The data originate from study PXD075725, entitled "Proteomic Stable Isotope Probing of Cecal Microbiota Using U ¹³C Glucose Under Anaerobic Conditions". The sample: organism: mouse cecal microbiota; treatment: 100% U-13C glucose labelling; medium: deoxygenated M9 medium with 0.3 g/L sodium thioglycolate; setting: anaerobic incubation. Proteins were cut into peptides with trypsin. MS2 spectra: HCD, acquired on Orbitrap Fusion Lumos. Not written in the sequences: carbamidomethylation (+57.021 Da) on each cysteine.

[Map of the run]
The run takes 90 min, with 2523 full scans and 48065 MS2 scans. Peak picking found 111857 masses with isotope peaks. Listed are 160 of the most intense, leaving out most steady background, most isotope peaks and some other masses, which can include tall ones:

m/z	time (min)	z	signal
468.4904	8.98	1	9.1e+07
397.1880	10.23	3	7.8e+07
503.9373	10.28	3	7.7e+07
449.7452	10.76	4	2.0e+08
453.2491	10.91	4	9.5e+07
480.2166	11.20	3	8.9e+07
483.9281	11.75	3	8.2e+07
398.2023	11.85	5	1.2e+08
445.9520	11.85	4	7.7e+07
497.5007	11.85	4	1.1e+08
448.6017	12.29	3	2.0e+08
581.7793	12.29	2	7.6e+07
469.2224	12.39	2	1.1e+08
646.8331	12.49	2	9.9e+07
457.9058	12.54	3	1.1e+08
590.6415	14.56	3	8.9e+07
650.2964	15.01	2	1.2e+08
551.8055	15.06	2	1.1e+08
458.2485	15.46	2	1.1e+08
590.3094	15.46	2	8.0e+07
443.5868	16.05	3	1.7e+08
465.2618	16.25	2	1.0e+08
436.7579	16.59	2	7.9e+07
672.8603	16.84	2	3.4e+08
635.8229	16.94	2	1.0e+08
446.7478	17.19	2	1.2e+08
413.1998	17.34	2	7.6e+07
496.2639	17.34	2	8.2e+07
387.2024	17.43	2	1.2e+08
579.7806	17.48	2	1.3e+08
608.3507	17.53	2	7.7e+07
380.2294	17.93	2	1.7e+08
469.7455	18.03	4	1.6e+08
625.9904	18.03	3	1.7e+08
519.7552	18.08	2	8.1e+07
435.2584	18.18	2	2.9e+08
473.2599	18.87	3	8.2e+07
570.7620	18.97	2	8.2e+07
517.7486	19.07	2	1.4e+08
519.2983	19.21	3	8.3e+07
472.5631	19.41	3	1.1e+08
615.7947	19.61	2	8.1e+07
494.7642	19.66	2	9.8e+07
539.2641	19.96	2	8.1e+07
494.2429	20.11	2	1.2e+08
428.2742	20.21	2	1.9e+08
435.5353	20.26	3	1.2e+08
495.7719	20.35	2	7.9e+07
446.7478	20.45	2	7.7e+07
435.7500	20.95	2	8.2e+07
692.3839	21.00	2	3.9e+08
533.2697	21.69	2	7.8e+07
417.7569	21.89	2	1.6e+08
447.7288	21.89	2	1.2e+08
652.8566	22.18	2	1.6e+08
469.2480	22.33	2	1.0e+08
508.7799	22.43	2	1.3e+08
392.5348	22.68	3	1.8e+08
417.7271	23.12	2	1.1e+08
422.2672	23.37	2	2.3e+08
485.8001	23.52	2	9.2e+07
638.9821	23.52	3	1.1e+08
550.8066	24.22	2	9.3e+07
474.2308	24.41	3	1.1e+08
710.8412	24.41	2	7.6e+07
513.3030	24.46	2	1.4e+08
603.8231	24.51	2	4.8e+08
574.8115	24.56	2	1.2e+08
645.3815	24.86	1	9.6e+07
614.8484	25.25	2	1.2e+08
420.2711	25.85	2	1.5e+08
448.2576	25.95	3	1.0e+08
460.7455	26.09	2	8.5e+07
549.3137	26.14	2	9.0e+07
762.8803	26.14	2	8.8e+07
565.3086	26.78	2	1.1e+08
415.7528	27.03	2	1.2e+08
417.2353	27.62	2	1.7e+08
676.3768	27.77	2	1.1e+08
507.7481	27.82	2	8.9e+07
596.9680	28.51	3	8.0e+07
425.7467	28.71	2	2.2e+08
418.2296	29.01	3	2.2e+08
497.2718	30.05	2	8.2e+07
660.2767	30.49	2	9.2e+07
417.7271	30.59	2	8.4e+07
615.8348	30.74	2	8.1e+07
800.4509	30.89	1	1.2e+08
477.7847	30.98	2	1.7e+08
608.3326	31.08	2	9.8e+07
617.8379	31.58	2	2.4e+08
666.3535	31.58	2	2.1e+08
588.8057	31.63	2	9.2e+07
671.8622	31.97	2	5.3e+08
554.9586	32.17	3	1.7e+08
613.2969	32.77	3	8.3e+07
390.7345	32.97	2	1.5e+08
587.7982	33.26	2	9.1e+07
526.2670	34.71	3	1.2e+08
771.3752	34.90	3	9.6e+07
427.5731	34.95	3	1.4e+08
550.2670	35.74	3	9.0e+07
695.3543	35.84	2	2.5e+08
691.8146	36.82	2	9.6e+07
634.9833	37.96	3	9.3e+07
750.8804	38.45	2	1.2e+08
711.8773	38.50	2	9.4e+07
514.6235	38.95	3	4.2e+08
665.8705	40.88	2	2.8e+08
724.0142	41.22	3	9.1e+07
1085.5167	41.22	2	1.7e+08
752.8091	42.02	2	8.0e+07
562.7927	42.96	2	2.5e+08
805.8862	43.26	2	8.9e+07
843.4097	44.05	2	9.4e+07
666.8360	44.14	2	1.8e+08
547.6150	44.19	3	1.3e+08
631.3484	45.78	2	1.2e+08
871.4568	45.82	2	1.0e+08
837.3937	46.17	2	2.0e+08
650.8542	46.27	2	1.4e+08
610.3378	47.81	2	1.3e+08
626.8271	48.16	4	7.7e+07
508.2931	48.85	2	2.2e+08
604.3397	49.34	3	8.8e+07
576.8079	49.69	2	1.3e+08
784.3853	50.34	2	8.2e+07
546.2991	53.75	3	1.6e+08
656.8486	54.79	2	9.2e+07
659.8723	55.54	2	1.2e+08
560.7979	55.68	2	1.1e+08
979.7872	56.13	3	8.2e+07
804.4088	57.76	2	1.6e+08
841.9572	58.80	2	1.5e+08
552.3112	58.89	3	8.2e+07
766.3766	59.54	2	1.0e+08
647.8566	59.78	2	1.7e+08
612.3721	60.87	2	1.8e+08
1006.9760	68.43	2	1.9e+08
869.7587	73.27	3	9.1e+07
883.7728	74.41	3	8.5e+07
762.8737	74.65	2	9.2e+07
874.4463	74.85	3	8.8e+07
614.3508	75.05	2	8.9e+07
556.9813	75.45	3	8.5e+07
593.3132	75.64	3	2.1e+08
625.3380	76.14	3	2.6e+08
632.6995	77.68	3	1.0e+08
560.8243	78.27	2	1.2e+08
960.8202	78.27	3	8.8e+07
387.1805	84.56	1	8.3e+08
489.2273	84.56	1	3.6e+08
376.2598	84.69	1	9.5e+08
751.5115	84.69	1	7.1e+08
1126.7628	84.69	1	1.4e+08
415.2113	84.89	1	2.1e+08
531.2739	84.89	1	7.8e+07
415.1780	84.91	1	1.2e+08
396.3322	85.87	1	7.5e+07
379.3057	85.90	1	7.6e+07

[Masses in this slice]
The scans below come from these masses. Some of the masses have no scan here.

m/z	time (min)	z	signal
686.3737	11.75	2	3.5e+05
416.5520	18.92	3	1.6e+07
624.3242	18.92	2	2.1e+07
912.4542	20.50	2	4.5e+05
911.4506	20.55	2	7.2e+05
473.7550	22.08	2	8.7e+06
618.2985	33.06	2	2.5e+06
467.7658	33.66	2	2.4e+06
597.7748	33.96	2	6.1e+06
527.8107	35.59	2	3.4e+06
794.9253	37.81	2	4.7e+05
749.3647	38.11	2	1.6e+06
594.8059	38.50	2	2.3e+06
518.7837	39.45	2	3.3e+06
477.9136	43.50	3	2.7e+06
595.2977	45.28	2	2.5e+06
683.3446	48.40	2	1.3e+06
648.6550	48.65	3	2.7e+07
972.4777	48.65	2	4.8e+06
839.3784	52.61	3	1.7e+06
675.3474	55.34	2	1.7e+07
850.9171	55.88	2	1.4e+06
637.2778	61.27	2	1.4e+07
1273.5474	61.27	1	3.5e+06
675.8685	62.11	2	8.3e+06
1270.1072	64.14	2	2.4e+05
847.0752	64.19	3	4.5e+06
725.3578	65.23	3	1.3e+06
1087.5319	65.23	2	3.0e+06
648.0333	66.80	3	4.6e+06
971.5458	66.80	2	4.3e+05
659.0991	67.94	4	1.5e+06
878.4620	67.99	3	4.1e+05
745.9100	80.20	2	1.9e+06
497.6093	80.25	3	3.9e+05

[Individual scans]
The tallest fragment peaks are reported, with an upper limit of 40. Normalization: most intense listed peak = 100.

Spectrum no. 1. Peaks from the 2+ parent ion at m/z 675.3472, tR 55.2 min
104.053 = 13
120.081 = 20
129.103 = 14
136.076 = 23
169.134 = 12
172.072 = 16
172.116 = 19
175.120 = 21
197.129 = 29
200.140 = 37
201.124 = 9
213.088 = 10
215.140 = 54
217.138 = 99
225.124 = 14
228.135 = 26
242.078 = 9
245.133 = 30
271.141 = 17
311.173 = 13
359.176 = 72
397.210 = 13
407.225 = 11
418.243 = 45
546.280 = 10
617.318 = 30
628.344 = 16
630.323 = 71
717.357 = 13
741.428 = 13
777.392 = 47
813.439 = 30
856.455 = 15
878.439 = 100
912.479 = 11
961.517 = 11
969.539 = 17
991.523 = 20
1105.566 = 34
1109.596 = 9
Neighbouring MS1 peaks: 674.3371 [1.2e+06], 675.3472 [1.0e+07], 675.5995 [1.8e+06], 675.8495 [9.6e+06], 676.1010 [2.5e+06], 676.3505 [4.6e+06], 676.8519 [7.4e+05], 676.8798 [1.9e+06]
Peak assignments:
878.439  y8
217.138  a2
359.176  b3
630.323  y6
215.140  int IT
777.392  y7
418.243  y4
200.140  int IN-CO
1105.566  y10
245.133  b2
197.129  int IT-H2O
228.135  int IN
175.120  y1
120.081  imm F
991.523  y9
104.053  imm M
213.088  int PD
Sequence: MINITFPDGSVR (prob. 0.99)

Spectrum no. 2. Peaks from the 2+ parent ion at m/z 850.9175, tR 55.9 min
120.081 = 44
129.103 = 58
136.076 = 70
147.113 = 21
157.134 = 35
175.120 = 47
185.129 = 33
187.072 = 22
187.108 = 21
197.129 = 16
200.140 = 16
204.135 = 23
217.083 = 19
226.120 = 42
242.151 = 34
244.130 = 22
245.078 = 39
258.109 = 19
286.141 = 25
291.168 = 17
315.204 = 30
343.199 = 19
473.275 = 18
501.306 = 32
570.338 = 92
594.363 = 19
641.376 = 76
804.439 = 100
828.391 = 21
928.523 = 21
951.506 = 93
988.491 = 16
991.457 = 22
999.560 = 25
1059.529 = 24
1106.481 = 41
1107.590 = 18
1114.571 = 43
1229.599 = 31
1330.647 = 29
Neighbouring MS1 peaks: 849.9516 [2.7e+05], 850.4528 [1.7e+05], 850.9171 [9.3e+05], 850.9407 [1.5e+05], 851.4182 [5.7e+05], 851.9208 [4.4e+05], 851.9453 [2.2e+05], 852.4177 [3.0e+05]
Peak assignments:
804.439  y7
951.506  y8
570.338  y5
641.376  y6
136.076  imm Y
175.120  y1
120.081  imm F
1114.571  y9
157.134  a2
242.151  b3
185.129  b2
1229.599  y10
1330.647  y11
187.072  int GE
217.083  int TD
258.109  int AGE
Sequence: IAGETDYFYAPLANR (prob. 0.99)

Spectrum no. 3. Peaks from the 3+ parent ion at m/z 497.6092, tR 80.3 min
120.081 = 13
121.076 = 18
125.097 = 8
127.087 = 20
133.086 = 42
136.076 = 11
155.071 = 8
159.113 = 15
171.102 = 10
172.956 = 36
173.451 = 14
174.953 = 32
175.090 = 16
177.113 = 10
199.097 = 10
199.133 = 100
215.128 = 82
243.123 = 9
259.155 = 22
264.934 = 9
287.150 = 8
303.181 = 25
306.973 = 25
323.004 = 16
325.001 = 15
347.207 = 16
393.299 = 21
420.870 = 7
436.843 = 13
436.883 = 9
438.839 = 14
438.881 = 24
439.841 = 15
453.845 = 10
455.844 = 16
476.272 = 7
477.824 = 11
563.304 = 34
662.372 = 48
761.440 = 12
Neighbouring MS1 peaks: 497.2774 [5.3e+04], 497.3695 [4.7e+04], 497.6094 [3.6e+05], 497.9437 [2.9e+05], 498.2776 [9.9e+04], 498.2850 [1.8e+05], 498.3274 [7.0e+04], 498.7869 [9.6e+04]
Peak assignments:
662.372  y6
563.304  y5
175.090  a2
761.440  y7
476.272  y4
Sequence: AMSVLDLVVSSLEK (prob. 0.90)

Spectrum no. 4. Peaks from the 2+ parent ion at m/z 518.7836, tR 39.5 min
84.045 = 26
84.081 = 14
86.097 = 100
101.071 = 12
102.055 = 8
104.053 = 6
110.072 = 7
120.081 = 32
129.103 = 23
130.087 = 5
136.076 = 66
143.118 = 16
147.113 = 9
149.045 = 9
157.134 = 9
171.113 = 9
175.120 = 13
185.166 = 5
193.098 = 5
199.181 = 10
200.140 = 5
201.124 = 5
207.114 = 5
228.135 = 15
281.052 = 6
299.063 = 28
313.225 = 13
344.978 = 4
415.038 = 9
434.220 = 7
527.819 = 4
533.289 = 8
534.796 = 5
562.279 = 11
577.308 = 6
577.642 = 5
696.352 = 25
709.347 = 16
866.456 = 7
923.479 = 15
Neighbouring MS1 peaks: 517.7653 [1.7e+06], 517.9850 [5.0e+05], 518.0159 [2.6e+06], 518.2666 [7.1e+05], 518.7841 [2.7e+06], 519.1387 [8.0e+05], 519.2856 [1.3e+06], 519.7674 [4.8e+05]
Peak assignments:
86.097  imm L/I
136.076  imm Y
696.352  y5
143.118  a2
923.479  y8
228.135  b3
175.120  y1
171.113  b2
533.289  y4
866.456  y7
104.053  imm M
200.140  a3
Sequence: IGGIYMLNR (prob. 0.99)

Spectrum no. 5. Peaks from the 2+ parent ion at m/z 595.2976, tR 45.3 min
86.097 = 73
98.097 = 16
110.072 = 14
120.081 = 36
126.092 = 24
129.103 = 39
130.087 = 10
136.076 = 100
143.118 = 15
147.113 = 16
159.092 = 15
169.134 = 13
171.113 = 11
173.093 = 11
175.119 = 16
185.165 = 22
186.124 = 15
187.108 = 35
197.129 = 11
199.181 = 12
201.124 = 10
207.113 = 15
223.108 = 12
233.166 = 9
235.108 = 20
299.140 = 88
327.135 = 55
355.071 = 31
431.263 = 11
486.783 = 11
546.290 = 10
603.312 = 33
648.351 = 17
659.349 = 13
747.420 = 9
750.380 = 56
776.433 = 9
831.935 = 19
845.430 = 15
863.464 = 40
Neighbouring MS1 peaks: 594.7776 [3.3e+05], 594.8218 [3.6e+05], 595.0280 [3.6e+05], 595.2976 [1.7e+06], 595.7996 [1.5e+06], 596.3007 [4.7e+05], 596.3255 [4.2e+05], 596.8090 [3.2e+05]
Peak assignments:
136.076  imm Y
299.140  a2
86.097  imm L/I
750.380  y8
327.135  b2
863.464  y9
129.103  y1-H2O
120.081  imm F
603.312  y7
147.113  y1
143.118  int AV-CO
431.263  y5
171.113  int AV
546.290  y6
130.087  y1-NH3
Sequence: YYIFGN[Deamidated]GGAVK (prob. 0.98)

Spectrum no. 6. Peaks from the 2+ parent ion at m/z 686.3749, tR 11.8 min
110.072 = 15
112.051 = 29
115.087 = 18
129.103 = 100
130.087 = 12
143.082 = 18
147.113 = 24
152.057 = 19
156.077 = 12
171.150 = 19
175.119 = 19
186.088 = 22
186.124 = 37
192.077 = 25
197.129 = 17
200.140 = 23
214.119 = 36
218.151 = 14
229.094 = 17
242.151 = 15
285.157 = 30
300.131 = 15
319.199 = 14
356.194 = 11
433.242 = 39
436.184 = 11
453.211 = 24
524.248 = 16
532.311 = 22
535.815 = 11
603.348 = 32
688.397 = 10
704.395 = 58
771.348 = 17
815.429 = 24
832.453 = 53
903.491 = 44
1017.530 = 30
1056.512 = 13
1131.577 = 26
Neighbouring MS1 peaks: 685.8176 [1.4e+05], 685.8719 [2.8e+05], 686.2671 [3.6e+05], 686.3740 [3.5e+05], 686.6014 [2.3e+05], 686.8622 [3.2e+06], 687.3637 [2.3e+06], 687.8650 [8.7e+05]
Peak assignments: no assignments
Sequence: no reliable match

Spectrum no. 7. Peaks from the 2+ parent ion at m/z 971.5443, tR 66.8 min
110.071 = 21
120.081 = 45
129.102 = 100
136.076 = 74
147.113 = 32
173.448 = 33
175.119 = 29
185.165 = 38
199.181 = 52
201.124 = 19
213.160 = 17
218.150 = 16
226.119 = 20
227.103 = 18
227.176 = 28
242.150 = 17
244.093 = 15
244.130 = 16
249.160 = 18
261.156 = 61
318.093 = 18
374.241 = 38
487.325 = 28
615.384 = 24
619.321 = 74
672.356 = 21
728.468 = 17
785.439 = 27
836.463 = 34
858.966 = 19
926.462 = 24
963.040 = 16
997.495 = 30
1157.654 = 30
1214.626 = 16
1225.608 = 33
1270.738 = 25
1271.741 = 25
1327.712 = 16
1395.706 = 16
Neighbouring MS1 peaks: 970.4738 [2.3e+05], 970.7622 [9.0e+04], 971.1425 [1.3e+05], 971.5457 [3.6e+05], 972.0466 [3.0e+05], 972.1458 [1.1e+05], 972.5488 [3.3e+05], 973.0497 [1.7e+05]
Peak assignments:
129.102  y1-H2O
261.156  y2
199.181  a2
374.241  y3
147.113  y1
1157.654  y10
227.176  b2
487.325  y4
785.439  b7
1271.741  y11 isotope
1270.738  y11
615.384  y5
672.356  b6
318.093  int DDS
728.468  y6
1214.626  b11
1327.712  b12
963.040  precursor-NH3^2+
244.130  y2-NH3
Sequence: IIDDSKLNTDVIQLLNK (prob. 0.99)

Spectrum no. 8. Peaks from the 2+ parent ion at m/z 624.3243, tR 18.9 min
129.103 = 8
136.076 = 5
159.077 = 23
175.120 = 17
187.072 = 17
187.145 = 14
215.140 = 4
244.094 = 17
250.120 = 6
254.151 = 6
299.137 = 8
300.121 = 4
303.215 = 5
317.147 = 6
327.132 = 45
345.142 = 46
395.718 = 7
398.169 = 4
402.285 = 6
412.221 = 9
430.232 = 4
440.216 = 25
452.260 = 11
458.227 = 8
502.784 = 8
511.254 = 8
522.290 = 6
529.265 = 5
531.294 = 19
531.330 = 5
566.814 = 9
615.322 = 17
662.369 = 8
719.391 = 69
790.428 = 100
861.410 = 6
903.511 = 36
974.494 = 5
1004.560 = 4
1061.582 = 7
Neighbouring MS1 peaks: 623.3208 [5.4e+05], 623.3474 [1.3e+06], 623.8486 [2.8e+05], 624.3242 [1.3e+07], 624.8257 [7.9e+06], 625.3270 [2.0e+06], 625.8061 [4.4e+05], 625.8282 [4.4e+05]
Peak assignments:
790.428  y7
719.391  y6
345.142  b4
327.132  b4-H2O
903.511  y8
440.216  b5-H2O
159.077  a2
531.294  y10^2+
187.072  b2
615.322  precursor-H2O^2+
244.094  b3
175.120  y1
187.145  int TI-CO
452.260  y8^2+
566.814  y11^2+
511.254  b6-H2O
502.784  y9^2+
458.227  b5
662.369  y5
1061.582  y10
395.718  y7^2+
317.147  a4
402.285  y3
522.290  y10-H2O^2+
531.330  y4
529.265  b6
303.215  y2
215.140  int TI
430.232  a5
1004.560  y9
Sequence: DAGTIAGMEVKR (prob. 0.99)

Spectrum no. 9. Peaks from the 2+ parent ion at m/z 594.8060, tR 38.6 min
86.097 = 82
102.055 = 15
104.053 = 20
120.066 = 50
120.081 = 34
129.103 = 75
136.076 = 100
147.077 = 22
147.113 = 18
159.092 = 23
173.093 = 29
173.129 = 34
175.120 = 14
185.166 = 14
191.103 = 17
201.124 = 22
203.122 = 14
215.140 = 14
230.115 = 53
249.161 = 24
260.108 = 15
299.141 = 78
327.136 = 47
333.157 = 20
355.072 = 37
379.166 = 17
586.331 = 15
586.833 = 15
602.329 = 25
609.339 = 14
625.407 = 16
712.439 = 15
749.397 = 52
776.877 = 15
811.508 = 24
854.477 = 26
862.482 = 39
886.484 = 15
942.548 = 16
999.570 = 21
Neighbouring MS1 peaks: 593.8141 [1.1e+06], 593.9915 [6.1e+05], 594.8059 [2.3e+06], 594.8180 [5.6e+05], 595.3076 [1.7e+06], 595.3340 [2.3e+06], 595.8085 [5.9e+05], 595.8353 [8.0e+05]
Compared with scan 5, the neutral mass is about 0.98 Da lighter. Recurring here: that scan's b2 and y1. Moved by the same mass: that scan's y7 to 602.329, y8 to 749.397, y9 to 862.482.
Peak assignments:
136.076  imm Y
86.097  imm L/I
299.141  a2
129.103  y1-H2O
749.397  y8
327.136  b2
862.482  y9
120.081  imm F
602.329  y7
147.113  y1
Sequence: YYIFGNGGAVK (prob. 0.90)

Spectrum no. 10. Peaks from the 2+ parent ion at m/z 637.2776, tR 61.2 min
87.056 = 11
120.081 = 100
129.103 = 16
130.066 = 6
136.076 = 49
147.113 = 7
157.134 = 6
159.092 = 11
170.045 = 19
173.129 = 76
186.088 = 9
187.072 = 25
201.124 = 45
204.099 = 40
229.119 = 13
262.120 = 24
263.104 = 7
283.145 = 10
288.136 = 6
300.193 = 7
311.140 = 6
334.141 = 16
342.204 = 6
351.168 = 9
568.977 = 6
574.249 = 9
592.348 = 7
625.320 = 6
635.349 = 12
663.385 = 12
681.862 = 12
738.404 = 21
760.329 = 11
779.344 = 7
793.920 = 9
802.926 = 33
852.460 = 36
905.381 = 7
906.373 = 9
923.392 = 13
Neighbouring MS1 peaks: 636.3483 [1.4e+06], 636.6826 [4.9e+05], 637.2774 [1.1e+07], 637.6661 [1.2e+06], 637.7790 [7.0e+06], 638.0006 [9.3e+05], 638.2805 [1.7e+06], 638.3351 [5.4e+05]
Peak assignments:
120.081  imm F
136.076  imm Y
204.099  y2
187.072  y2-NH3
262.120  int FN
334.141  y3-NH3
923.392  b8
87.056  imm N
159.092  imm W
760.329  b7
283.145  int YF-CO
574.249  b6
351.168  y3
186.088  y2-H2O
906.373  b8-NH3
905.381  b8-H2O
311.140  int YF
Sequence: IGSNSDWYFNA (prob. 0.90)

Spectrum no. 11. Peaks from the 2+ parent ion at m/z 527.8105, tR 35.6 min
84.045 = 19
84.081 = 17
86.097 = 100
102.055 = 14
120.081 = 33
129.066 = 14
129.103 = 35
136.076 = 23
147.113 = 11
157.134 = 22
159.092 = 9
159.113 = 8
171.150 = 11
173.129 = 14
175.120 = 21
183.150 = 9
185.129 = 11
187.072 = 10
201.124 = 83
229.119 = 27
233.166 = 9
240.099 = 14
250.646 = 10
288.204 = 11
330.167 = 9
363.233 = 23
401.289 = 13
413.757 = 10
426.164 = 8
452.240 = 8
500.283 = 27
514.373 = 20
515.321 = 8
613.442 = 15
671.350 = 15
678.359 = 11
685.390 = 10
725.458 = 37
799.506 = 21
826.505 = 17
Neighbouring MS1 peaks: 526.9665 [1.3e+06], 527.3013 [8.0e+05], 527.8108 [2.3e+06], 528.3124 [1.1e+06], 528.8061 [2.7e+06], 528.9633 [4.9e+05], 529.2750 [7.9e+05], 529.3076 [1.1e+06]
Peak assignments:
86.097  imm L/I
201.124  a2
725.458  y7
129.103  y1-H2O
229.119  b2
363.233  y7^2+
157.134  int LA-CO
84.081  imm K-NH3
826.505  y8
185.129  int LA
147.113  y1
413.757  y8^2+
330.167  b3
515.321  y5
Sequence: DITPILASPK (prob. 0.90)

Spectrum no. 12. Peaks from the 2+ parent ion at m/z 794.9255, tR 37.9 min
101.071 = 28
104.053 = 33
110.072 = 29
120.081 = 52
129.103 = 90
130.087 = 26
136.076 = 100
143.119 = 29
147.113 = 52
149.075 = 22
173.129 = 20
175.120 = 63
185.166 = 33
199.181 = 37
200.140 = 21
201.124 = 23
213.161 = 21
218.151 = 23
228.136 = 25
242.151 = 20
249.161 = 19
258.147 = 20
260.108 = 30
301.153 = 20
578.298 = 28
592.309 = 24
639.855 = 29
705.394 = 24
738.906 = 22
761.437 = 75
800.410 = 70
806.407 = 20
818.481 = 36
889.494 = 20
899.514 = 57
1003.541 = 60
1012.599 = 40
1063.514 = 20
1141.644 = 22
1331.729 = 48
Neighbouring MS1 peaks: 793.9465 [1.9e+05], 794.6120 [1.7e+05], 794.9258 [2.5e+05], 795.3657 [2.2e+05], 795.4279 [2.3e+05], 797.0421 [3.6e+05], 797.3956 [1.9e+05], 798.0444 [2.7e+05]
Peak assignments:
761.437  y7
175.120  y1
1003.541  y9
120.081  imm F
101.071  imm Q
889.494  y8
Sequence: VSVNSVNQPAATVFR (prob. 0.90)

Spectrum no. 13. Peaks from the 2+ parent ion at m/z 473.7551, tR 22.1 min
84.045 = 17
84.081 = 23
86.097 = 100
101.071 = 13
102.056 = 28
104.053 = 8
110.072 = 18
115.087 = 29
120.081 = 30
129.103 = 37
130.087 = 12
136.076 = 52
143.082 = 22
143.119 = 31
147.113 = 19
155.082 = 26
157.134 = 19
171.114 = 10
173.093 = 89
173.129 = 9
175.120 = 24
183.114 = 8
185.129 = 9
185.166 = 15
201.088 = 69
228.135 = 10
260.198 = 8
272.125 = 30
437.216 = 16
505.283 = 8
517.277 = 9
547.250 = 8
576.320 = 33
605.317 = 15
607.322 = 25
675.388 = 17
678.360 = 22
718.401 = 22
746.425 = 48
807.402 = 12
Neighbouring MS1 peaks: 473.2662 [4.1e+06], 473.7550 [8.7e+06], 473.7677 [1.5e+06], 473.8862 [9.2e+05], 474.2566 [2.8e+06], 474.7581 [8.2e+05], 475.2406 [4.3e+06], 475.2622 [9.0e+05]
Peak assignments:
86.097  imm L/I
173.093  a2
201.088  b2
746.425  y7
129.103  y1-H2O
576.320  y5
143.119  int AV-CO
272.125  b3
102.056  imm E
84.081  imm K-NH3
147.113  y1
84.045  imm E-H2O
675.388  y6
130.087  y1-NH3
171.114  int AV
505.283  y4
104.053  imm M
260.198  y2
Sequence: AEAVANMLK (prob. 0.95)

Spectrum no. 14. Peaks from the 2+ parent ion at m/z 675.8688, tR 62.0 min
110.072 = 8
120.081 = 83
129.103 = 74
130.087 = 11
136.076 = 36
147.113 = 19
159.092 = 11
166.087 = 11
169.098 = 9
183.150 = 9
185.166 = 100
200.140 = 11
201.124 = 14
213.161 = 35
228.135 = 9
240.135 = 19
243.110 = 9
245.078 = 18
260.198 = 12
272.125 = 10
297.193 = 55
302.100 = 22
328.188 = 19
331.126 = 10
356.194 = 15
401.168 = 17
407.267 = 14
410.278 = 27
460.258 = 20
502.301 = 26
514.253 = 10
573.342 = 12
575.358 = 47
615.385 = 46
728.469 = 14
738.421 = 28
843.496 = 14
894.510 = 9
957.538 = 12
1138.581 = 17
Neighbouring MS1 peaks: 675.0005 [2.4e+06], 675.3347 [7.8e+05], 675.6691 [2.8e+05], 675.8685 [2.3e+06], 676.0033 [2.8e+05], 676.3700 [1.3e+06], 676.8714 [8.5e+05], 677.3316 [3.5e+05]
Peak assignments:
185.166  a2
120.081  imm F
297.193  int PAK
575.358  y5
136.076  imm Y
213.161  b2
738.421  y6
410.278  int PAKL
302.100  int DEG
460.258  int YPAK
328.188  b3
245.078  int DE
401.168  int VDEG
1138.581  y10
407.267  y3
200.140  int AK
166.087  y1
514.253  b5
894.510  y8
169.098  int PA
Sequence: LVDEGVYPAKLF (prob. 0.99)

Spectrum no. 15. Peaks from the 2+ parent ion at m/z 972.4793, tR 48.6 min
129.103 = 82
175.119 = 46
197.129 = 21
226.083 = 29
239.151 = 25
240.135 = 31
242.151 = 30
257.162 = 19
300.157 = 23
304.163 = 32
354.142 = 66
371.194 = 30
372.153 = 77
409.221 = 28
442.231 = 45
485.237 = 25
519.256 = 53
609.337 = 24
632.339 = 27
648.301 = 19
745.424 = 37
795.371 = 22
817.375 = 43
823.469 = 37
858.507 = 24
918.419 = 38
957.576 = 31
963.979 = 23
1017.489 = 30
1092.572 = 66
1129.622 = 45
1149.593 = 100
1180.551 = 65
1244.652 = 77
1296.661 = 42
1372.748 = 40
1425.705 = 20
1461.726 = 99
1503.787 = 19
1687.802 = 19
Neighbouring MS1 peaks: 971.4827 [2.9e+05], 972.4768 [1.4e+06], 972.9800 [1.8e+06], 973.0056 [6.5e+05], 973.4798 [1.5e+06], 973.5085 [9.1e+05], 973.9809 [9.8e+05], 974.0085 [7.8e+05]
Peak assignments:
1149.593  y11
1092.572  y10
519.256  b4
175.119  y1
1296.661  y12
823.469  y7
240.135  b2-NH3
409.221  y3
239.151  b2-H2O
609.337  y5
795.371  b6
1425.705  y13
1687.802  y15
648.301  b5
257.162  b2
Sequence: KQFDEFGPGDTITVAYR (prob. 0.99)
Likely also present: AAVEAMKDGDVILLENTR, charge 2, m/z 973.01; its peaks: b3 242.151, b4 371.194, b5 442.231, y5 632.339, y6 745.424, y7 858.507, y8 957.576, y10 1129.622, y11 1244.652, y12 1372.748, y13 1503.787

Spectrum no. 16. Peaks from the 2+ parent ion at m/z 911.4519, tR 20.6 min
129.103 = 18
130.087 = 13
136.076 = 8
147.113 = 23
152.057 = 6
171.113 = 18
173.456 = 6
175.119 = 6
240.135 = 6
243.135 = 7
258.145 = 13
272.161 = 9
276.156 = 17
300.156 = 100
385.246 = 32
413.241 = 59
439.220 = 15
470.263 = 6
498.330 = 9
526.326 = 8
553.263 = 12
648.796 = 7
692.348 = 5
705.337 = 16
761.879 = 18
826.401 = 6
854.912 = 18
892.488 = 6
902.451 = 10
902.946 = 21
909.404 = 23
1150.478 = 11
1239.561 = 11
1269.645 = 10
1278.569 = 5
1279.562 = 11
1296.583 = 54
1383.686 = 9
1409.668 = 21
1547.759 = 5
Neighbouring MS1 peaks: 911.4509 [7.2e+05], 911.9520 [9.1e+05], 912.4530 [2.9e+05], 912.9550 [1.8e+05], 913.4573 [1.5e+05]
Peak assignments:
300.156  b3
413.241  b4
1296.583  y11
385.246  a4
147.113  y1
902.946  precursor-NH3^2+
1409.668  y12
854.912  y15^2+
129.103  y1-H2O
761.879  y13^2+
171.113  b2
276.156  y2
705.337  y12^2+
439.220  y3
258.145  y2-H2O
130.087  y1-NH3
553.263  y4
1239.561  y10
1279.562  y11-NH3
1269.645  b12
902.451  precursor-H2O^2+
498.330  a5
1383.686  b13
272.161  a3
136.076  imm Y
526.326  b5
648.796  y11^2+
243.135  int EI
826.401  y14^2+
692.348  b13^2+
1278.569  y11-H2O
Sequence: IGEIIGGSQREENYEK (prob. 0.99)

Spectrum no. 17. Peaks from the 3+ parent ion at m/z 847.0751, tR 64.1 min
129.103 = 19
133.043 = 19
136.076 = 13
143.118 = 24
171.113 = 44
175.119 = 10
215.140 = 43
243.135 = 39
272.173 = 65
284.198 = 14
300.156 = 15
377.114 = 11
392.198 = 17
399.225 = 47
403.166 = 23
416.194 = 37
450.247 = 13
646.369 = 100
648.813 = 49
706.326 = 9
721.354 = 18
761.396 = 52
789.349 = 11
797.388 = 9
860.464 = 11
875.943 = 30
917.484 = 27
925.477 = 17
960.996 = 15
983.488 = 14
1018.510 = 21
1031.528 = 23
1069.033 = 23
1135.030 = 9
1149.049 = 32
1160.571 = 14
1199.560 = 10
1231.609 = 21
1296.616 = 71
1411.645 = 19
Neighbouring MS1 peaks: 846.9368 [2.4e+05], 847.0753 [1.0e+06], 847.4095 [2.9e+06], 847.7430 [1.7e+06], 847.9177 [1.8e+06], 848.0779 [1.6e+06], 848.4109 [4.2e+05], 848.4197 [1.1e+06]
Peak assignments:
646.369  y6
761.396  y7
171.113  int AV
215.140  a2
243.135  b2
1149.049  y21^2+
875.943  y16^2+
917.484  y9
143.118  int AV-CO
1069.033  y20^2+
1031.528  y10
403.166  b3
1018.510  y19^2+
1231.609  y12
133.043  imm C(cam)
925.477  y17^2+
960.996  y18^2+
1160.571  y11
450.247  y4
136.076  imm Y
377.114  int CTD
789.349  b7
860.464  y8
175.119  y1
Sequence: LECTDAVYDKIAENGVDPVFGAR (prob. 0.99)

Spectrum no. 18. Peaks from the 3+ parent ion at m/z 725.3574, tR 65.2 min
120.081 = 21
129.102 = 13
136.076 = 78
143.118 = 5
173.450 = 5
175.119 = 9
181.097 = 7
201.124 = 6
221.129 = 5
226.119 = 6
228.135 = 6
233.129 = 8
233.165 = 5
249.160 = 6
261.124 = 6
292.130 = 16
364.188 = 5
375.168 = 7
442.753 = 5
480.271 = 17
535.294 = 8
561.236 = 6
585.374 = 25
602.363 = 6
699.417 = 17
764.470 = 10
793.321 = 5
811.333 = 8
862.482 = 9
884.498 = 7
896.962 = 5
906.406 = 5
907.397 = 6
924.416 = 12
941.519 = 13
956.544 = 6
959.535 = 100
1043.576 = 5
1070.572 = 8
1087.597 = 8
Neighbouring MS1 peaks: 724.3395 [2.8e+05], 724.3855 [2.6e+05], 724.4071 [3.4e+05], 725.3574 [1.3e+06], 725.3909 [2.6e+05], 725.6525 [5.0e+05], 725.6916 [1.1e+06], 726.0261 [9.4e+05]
Peak assignments:
959.535  y8
136.076  imm Y
585.374  y5
480.271  y8^2+
699.417  y6
292.130  int YQ
941.519  y8-H2O
924.416  b8
862.482  y7
175.119  y1
1087.597  y9
535.294  y9-H2O^2+
1070.572  y9-NH3
811.333  b7
233.129  int PY-CO
375.168  int PYN
226.119  int QP
201.124  int SI
561.236  b5
907.397  b8-NH3
261.124  int PY
906.406  b8-H2O
364.188  int SYL
793.321  b7-H2O
Sequence: MSENVSYLYQPYNPSILR (prob. 0.99)

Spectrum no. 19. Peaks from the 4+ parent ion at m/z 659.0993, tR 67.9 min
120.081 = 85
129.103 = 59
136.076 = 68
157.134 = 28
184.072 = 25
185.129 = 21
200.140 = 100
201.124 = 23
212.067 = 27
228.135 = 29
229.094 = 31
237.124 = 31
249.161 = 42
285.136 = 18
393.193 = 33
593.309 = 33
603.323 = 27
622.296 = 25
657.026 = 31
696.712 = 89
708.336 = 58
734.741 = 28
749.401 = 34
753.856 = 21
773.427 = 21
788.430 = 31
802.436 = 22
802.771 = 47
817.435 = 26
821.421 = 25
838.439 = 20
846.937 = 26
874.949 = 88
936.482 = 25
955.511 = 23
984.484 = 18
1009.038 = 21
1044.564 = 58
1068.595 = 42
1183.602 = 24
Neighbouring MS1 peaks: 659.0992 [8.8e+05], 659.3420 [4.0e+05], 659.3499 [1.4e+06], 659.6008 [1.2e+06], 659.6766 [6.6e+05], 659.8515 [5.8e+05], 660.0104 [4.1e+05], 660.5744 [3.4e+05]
Peak assignments:
696.712  y19^3+
120.081  imm F
136.076  imm Y
708.336  y6
1044.564  y19^2+
802.771  y22^3+ isotope
593.309  y5
393.193  y3
229.094  b2
212.067  b2-NH3
846.937  y15^2+
821.421  y7
802.436  y22^3+
984.484  y8
Sequence: NNGFIPGIKPGKPTVEYLDSIMSR (prob. 0.90)

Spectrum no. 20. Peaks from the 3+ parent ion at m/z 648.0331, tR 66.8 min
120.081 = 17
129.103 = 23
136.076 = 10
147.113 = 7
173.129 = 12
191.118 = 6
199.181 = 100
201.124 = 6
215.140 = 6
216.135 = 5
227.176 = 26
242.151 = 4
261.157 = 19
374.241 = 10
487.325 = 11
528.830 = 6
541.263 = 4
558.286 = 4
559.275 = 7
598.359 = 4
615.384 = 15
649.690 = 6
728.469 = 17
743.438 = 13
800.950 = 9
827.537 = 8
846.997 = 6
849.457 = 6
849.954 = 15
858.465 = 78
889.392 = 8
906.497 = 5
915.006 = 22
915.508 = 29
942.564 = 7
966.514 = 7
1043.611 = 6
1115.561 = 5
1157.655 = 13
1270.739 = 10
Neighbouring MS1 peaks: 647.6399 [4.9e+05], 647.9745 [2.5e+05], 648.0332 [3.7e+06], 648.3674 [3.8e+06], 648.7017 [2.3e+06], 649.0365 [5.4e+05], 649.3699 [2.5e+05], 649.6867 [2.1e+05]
The same neutral mass as scan 7, in a different charge state and at about the same time. Shared peaks include scan 7's y1, y2, y3, y4, y5, y6, y10 and y11.
Peak assignments:
199.181  a2
858.465  y15^2+
915.508  y16^2+ isotope
227.176  b2
129.103  y1-H2O
915.006  y16^2+
261.157  y2
728.469  y6
615.384  y5
849.954  y15-NH3^2+
743.438  y13^2+
1157.655  y10
487.325  y4
1270.739  y11
374.241  y3
800.950  y14^2+
827.537  y7
147.113  y1
942.564  y8
849.457  y15-H2O^2+
1043.611  y9
216.135  int SK
1115.561  b10
906.497  y16-NH3^2+
558.286  b10^2+
242.151  int IQ
598.359  y5-NH3
Sequence: IIDDSKLNTDVIQLLNK (prob. 0.99)

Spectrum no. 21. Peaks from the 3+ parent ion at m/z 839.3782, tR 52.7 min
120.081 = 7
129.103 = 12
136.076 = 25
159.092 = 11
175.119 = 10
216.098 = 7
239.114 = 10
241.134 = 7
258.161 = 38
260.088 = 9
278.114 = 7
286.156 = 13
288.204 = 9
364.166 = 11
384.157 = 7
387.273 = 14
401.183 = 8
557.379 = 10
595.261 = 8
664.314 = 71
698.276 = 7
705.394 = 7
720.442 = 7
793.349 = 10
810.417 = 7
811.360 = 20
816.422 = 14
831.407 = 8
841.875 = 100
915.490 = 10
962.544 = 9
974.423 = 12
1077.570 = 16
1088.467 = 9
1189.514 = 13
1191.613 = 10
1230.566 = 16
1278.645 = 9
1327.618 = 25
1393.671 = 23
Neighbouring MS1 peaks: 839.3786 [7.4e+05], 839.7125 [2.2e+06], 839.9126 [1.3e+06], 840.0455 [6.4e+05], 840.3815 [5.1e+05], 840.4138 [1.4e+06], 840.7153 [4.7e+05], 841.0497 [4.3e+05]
Peak assignments:
664.314  y11^2+
136.076  imm Y
1327.618  y11
811.360  b8
1230.566  y10
1189.514  b11
974.423  b9
129.103  y1-H2O
364.166  y3
793.349  b8-H2O
239.114  b2
1088.467  b10
595.261  b11^2+
810.417  y7
698.276  b7
Sequence: THADADSLYNTPPCYGIYICGK (prob. 0.90)

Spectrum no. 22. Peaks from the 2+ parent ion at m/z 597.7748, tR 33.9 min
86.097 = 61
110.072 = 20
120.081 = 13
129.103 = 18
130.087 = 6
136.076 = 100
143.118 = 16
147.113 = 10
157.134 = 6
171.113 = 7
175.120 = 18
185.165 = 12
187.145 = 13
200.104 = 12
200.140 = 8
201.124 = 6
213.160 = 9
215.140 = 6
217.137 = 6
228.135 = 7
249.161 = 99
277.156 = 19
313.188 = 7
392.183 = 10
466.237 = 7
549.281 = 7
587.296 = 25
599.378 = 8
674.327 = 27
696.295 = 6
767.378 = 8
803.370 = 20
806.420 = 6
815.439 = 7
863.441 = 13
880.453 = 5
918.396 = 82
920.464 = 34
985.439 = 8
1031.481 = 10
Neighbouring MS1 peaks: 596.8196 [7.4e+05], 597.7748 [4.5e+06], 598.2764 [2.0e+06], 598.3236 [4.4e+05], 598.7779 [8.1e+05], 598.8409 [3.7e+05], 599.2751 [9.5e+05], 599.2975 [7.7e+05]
Peak assignments:
136.076  imm Y
249.161  a2
918.396  y7
86.097  imm L/I
674.327  y5
587.296  y4
803.370  y6
277.156  b2
175.120  y1
392.183  b3
1031.481  y8
Sequence: YLDESPWER (prob. 0.99)

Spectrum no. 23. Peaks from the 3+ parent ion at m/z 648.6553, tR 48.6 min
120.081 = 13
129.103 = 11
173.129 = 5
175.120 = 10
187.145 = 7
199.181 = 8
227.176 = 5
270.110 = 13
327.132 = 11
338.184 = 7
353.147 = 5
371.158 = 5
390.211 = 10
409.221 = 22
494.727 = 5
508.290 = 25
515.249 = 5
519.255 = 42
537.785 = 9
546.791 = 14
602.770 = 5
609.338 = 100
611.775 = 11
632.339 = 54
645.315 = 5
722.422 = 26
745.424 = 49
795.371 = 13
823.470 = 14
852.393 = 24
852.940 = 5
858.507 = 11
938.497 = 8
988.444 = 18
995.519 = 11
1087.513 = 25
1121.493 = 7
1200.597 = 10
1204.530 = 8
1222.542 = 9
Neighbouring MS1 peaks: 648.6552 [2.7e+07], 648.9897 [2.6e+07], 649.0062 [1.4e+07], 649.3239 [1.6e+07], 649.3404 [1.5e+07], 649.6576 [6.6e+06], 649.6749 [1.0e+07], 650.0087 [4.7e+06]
Same neutral mass as scan 15, at another charge and at about the same time. The peaks in common include scan 15's b4, b6, y1, y3, y5 and y7.
Peak assignments:
609.338  y5
519.255  b4
722.422  y6
508.290  y4
852.393  b7
409.221  y3
823.470  y7
546.791  y10^2+
270.110  int PGD
120.081  imm F
795.371  b6
611.775  b11^2+
327.132  int GPGD
995.519  y9
175.120  y1
1222.542  b11
537.785  y10-H2O^2+
1204.530  b11-H2O
938.497  y8
1121.493  b10
338.184  y2
371.158  int PGDT
494.727  b9-H2O^2+
602.770  b11-H2O^2+
Sequence: KQFDEFGPGDTITVAYR (prob. 0.99)
Likely also present: AAVEAMKDGDVILLENTR, charge 3, m/z 649.01; its peaks: y3 390.211, y5 632.339, y6 745.424, y7 858.507, b10 988.444, b11 1087.513, b12 1200.597

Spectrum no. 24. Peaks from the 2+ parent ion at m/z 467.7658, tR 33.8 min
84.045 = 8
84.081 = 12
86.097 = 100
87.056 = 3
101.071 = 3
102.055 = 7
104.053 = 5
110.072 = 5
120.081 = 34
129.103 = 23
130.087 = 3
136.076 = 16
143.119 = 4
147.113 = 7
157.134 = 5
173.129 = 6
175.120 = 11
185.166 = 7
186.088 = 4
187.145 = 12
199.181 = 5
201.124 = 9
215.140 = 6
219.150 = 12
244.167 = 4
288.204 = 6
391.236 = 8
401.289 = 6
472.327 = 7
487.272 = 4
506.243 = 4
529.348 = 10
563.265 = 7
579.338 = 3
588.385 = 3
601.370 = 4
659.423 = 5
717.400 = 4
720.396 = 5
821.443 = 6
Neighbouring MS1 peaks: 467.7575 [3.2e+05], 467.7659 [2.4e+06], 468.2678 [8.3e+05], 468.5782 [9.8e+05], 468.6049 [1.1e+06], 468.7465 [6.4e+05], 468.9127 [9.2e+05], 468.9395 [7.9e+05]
Peak assignments:
86.097  imm L/I
120.081  imm F
129.103  y1-H2O
187.145  a2
84.081  imm K-NH3
391.236  y3
147.113  y1
215.140  b2
821.443  y7
720.396  y6
130.087  y1-NH3
Sequence: ITDLTPFK (prob. 0.60)

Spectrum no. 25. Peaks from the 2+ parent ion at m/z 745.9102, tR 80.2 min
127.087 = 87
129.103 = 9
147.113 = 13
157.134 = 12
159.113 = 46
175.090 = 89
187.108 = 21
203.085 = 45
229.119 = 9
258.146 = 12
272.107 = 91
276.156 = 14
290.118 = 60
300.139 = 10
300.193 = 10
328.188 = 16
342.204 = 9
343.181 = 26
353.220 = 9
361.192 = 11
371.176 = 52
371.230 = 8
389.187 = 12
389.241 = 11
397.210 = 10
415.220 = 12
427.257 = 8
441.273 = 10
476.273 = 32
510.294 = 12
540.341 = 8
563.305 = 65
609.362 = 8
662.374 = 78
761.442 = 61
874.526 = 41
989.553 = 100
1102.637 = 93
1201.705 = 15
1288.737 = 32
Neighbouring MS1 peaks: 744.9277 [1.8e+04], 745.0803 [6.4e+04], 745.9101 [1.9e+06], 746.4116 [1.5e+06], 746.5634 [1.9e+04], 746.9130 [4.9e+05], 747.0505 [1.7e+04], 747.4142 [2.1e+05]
Same neutral mass as scan 3, in a different charge state and at about the same time. Recurring here: scan 3's y4, y5, y6 and y7.
Peak assignments:
989.553  y9
1102.637  y10
272.107  b3-H2O
175.090  a2
662.374  y6
563.305  y5
761.442  y7
290.118  b3
371.176  b4-H2O
159.113  int SV-CO
203.085  b2
874.526  y8
1288.737  y12
476.273  y4
187.108  int SV
328.188  int VLD
1201.705  y11
276.156  y2
147.113  y1
258.146  y2-H2O
389.187  b4
415.220  int SVLD
389.241  y3
361.192  a4
441.273  int VLDL
300.193  int SVL
129.103  y1-H2O
342.204  int LDL
229.119  int LD
371.230  y3-H2O
427.257  int DLVV
Sequence: AMSVLDLVVSSLEK (prob. 0.99)

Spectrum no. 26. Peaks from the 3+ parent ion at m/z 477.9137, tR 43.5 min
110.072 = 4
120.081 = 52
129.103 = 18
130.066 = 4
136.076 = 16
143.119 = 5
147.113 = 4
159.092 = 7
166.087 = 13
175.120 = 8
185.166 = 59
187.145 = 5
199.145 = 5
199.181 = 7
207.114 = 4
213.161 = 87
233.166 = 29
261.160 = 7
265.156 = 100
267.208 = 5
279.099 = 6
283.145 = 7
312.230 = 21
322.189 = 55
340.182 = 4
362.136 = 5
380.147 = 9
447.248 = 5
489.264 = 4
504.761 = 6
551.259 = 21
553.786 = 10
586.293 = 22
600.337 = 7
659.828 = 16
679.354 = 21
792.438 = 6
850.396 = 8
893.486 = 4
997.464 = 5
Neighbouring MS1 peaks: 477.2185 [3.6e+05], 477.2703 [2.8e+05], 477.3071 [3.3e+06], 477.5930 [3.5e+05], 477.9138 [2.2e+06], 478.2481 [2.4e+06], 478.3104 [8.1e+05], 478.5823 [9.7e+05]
Peak assignments:
322.189  y2
120.081  imm F
233.166  a2
586.293  y10^2+
679.354  y6
551.259  y5
659.828  y11^2+
136.076  imm Y
380.147  int YDT
175.120  y1
261.160  b2
279.099  int YD
504.761  y9^2+
792.438  y7
362.136  int YDT-H2O
447.248  y8^2+
489.264  b9-H2O^2+
340.182  y6^2+
893.486  y8
Sequence: LFYDTIKGGDFR (prob. 0.99)

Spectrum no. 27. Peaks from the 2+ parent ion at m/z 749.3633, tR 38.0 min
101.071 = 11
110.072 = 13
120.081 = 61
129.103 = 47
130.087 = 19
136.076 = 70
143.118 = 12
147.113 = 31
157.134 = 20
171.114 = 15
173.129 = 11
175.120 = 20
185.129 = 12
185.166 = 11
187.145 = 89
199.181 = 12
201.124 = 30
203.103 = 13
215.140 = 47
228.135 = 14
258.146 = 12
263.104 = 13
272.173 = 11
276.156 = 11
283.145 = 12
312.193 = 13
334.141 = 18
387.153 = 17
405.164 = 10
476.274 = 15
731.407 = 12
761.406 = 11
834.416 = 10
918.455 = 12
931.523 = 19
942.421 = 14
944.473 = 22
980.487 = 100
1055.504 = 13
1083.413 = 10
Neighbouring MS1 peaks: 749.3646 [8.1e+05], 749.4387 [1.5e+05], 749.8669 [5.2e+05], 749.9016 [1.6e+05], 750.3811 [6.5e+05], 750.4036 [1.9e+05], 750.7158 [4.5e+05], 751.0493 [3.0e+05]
Peak assignments:
980.487  y8
136.076  imm Y
175.120  y1
387.153  b4-H2O
203.103  b2
405.164  b4
Sequence: TTDSLPGEYPYVR (prob. 0.60)

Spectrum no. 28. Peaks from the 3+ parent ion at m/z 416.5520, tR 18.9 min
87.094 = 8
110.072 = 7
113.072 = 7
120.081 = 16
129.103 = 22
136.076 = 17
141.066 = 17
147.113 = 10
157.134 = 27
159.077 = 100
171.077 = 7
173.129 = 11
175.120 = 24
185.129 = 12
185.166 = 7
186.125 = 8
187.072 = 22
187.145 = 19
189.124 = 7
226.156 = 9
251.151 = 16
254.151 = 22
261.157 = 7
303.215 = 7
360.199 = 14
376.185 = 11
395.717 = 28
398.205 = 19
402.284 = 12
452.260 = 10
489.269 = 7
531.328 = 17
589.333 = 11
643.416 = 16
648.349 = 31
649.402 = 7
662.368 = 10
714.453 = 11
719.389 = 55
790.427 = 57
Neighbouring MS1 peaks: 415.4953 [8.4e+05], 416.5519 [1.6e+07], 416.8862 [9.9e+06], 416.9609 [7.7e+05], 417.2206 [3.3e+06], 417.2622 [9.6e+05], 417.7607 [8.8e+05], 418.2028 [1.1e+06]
The same neutral mass as scan 8, at another charge and at about the same time. The peaks in common include scan 8's y2, y3, y4, y5, y6, y7, y7^2+ and y8^2+.
Peak assignments:
159.077  a2
790.427  y7
719.389  y6
395.717  y7^2+
157.134  int IA-CO
175.120  y1
187.072  b2
531.328  y4
360.199  y6^2+
185.129  int IA
402.284  y3
662.368  y5
452.260  y8^2+
303.215  y2
Sequence: DAGTIAGMEVKR (prob. 0.99)

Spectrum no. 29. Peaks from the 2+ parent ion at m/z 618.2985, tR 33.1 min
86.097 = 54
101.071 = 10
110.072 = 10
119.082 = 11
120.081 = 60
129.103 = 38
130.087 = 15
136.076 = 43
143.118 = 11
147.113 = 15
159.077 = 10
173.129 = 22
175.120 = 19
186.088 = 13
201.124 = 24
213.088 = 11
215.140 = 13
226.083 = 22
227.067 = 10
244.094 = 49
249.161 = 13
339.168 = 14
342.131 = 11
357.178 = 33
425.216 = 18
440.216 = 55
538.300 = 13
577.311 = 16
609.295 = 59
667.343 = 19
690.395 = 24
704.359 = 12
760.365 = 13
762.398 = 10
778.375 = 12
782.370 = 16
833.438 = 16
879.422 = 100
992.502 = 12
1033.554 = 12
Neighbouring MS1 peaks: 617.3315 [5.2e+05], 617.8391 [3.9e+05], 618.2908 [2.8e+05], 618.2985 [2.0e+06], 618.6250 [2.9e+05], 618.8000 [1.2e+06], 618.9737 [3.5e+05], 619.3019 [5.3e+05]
Peak assignments:
879.422  y7
609.295  precursor-H2O^2+
440.216  y7^2+
86.097  imm L/I
244.094  b2
136.076  imm Y
357.178  b3
226.083  b2-H2O
667.343  y5
175.120  y1
425.216  y3
782.370  y6
339.168  b3-H2O
538.300  y4
992.502  y8
213.088  int PD
342.131  int PDE
101.071  a1
227.067  b2-NH3
Sequence: QDLPDEIYSR (prob. 0.99)

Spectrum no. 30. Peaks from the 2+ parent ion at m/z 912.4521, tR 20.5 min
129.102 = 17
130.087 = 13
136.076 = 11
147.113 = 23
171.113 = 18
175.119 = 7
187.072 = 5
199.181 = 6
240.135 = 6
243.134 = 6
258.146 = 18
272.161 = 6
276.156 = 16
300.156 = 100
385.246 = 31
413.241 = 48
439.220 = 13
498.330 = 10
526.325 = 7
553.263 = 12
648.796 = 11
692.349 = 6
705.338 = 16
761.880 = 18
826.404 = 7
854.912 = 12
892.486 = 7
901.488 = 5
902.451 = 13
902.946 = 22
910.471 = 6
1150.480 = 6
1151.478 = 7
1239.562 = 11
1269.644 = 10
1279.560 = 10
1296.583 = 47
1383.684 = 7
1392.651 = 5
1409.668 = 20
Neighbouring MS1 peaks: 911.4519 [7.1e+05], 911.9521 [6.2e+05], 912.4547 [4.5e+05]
Peak assignments:
300.156  b3
413.241  b4
1296.583  y11
385.246  a4
147.113  y1
902.946  precursor-NH3^2+
1409.668  y12
258.146  y2-H2O
761.880  y13^2+
171.113  b2
129.102  y1-H2O
276.156  y2
705.338  y12^2+
130.087  y1-NH3
902.451  precursor-H2O^2+
439.220  y3
553.263  y4
854.912  y15^2+
648.796  y11^2+
136.076  imm Y
1239.562  y10
1269.644  b12
498.330  a5
1279.560  y11-NH3
526.325  b5
826.404  y14^2+
1383.684  b13
692.349  b13^2+
272.161  a3
243.134  int EI
1392.651  y12-NH3
187.072  int GE
Sequence: IGEIIGGSQREENYEK picked at isotope +2 (prob. 0.99)

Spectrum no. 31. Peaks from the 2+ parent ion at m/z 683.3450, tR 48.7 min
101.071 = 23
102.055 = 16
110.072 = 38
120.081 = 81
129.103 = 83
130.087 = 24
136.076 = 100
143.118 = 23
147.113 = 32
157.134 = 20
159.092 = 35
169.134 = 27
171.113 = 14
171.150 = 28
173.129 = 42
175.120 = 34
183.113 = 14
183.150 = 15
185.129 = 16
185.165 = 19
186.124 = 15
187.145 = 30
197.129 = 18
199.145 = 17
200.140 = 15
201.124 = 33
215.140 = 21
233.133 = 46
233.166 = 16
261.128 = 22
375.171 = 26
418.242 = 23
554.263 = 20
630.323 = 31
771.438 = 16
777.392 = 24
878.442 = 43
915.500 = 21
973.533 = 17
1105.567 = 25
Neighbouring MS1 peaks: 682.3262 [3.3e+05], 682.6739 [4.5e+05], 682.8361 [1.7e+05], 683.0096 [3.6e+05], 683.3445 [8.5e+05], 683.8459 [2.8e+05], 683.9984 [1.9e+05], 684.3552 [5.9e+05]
Compared with scan 1, the neutral mass is about 16.00 Da heavier. The peaks in common include scan 1's y1, y4, y6, y7, y8 and y10. Moved by the same mass: scan 1's b2 to 261.128, b3 to 375.171.
Peak assignments:
120.081  imm F
233.133  a2
878.442  y8
175.120  y1
630.323  y6
375.171  b3
1105.567  y10
777.392  y7
418.242  y4
261.128  b2
197.129  b2-CH4SO
Sequence: M[Oxidation]INITFPDGSVR (prob. 0.99)

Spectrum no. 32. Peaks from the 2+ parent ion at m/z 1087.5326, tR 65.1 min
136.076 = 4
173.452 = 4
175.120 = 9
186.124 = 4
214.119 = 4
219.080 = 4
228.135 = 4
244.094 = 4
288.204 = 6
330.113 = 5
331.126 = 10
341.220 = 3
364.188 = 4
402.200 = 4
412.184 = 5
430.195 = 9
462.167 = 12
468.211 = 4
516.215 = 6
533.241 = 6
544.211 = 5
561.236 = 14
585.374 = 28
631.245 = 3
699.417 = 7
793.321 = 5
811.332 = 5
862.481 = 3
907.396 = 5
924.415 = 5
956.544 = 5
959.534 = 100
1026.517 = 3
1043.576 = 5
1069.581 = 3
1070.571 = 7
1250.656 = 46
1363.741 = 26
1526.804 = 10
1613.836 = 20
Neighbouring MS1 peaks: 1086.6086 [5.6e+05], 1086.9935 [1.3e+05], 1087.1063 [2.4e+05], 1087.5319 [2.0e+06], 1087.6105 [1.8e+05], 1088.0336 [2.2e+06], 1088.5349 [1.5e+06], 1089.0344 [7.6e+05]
Same neutral mass as scan 18, in a different charge state and at about the same time. The peaks in common include scan 18's b5, b7, b8, y1, y5, y6, y7 and y8.
Peak assignments:
959.534  y8
1250.656  y10
585.374  y5
1363.741  y11
1613.836  y13
561.236  b5
462.167  b4
1526.804  y12
331.126  int SEN
430.195  int SENV
175.120  y1
699.417  y6
1070.571  y9-NH3
533.241  a5
288.204  y2
793.321  b7-H2O
330.113  b3-H2O
544.211  b5-NH3
811.332  b7
924.415  b8
907.396  b8-NH3
186.124  int NV-CO
364.188  int SYL
244.094  int EN
214.119  int NV
219.080  b2
136.076  imm Y
862.481  y7
1069.581  y9-H2O
631.245  b6-NH3
Sequence: MSENVSYLYQPYNPSILR (prob. 0.99)

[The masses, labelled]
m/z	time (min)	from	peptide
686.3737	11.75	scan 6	unassigned
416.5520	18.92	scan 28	DAGTIAGMEVKR
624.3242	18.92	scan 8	DAGTIAGMEVKR
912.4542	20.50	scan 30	IGEIIGGSQREENYEK picked at isotope +2
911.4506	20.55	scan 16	IGEIIGGSQREENYEK
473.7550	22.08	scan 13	AEAVANMLK
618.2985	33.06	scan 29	QDLPDEIYSR
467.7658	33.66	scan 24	ITDLTPFK (uncertain)
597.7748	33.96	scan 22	YLDESPWER
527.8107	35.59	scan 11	DITPILASPK
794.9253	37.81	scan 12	VSVNSVNQPAATVFR
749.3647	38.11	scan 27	TTDSLPGEYPYVR (uncertain)
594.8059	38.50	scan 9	YYIFGNGGAVK
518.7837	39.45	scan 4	IGGIYMLNR
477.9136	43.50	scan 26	LFYDTIKGGDFR
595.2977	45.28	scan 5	YYIFGN[Deamidated]GGAVK
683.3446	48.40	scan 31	M[Oxidation]INITFPDGSVR
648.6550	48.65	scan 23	KQFDEFGPGDTITVAYR
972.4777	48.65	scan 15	KQFDEFGPGDTITVAYR
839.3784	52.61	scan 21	THADADSLYNTPPCYGIYICGK
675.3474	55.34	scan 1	MINITFPDGSVR
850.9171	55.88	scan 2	IAGETDYFYAPLANR
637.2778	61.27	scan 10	IGSNSDWYFNA
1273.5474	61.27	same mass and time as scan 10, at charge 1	IGSNSDWYFNA
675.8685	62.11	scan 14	LVDEGVYPAKLF
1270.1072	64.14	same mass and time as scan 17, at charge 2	LECTDAVYDKIAENGVDPVFGAR
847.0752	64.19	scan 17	LECTDAVYDKIAENGVDPVFGAR
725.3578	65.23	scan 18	MSENVSYLYQPYNPSILR
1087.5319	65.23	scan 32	MSENVSYLYQPYNPSILR
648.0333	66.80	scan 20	IIDDSKLNTDVIQLLNK
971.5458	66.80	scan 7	IIDDSKLNTDVIQLLNK
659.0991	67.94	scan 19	NNGFIPGIKPGKPTVEYLDSIMSR
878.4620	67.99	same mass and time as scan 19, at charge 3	NNGFIPGIKPGKPTVEYLDSIMSR
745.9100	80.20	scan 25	AMSVLDLVVSSLEK
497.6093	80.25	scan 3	AMSVLDLVVSSLEK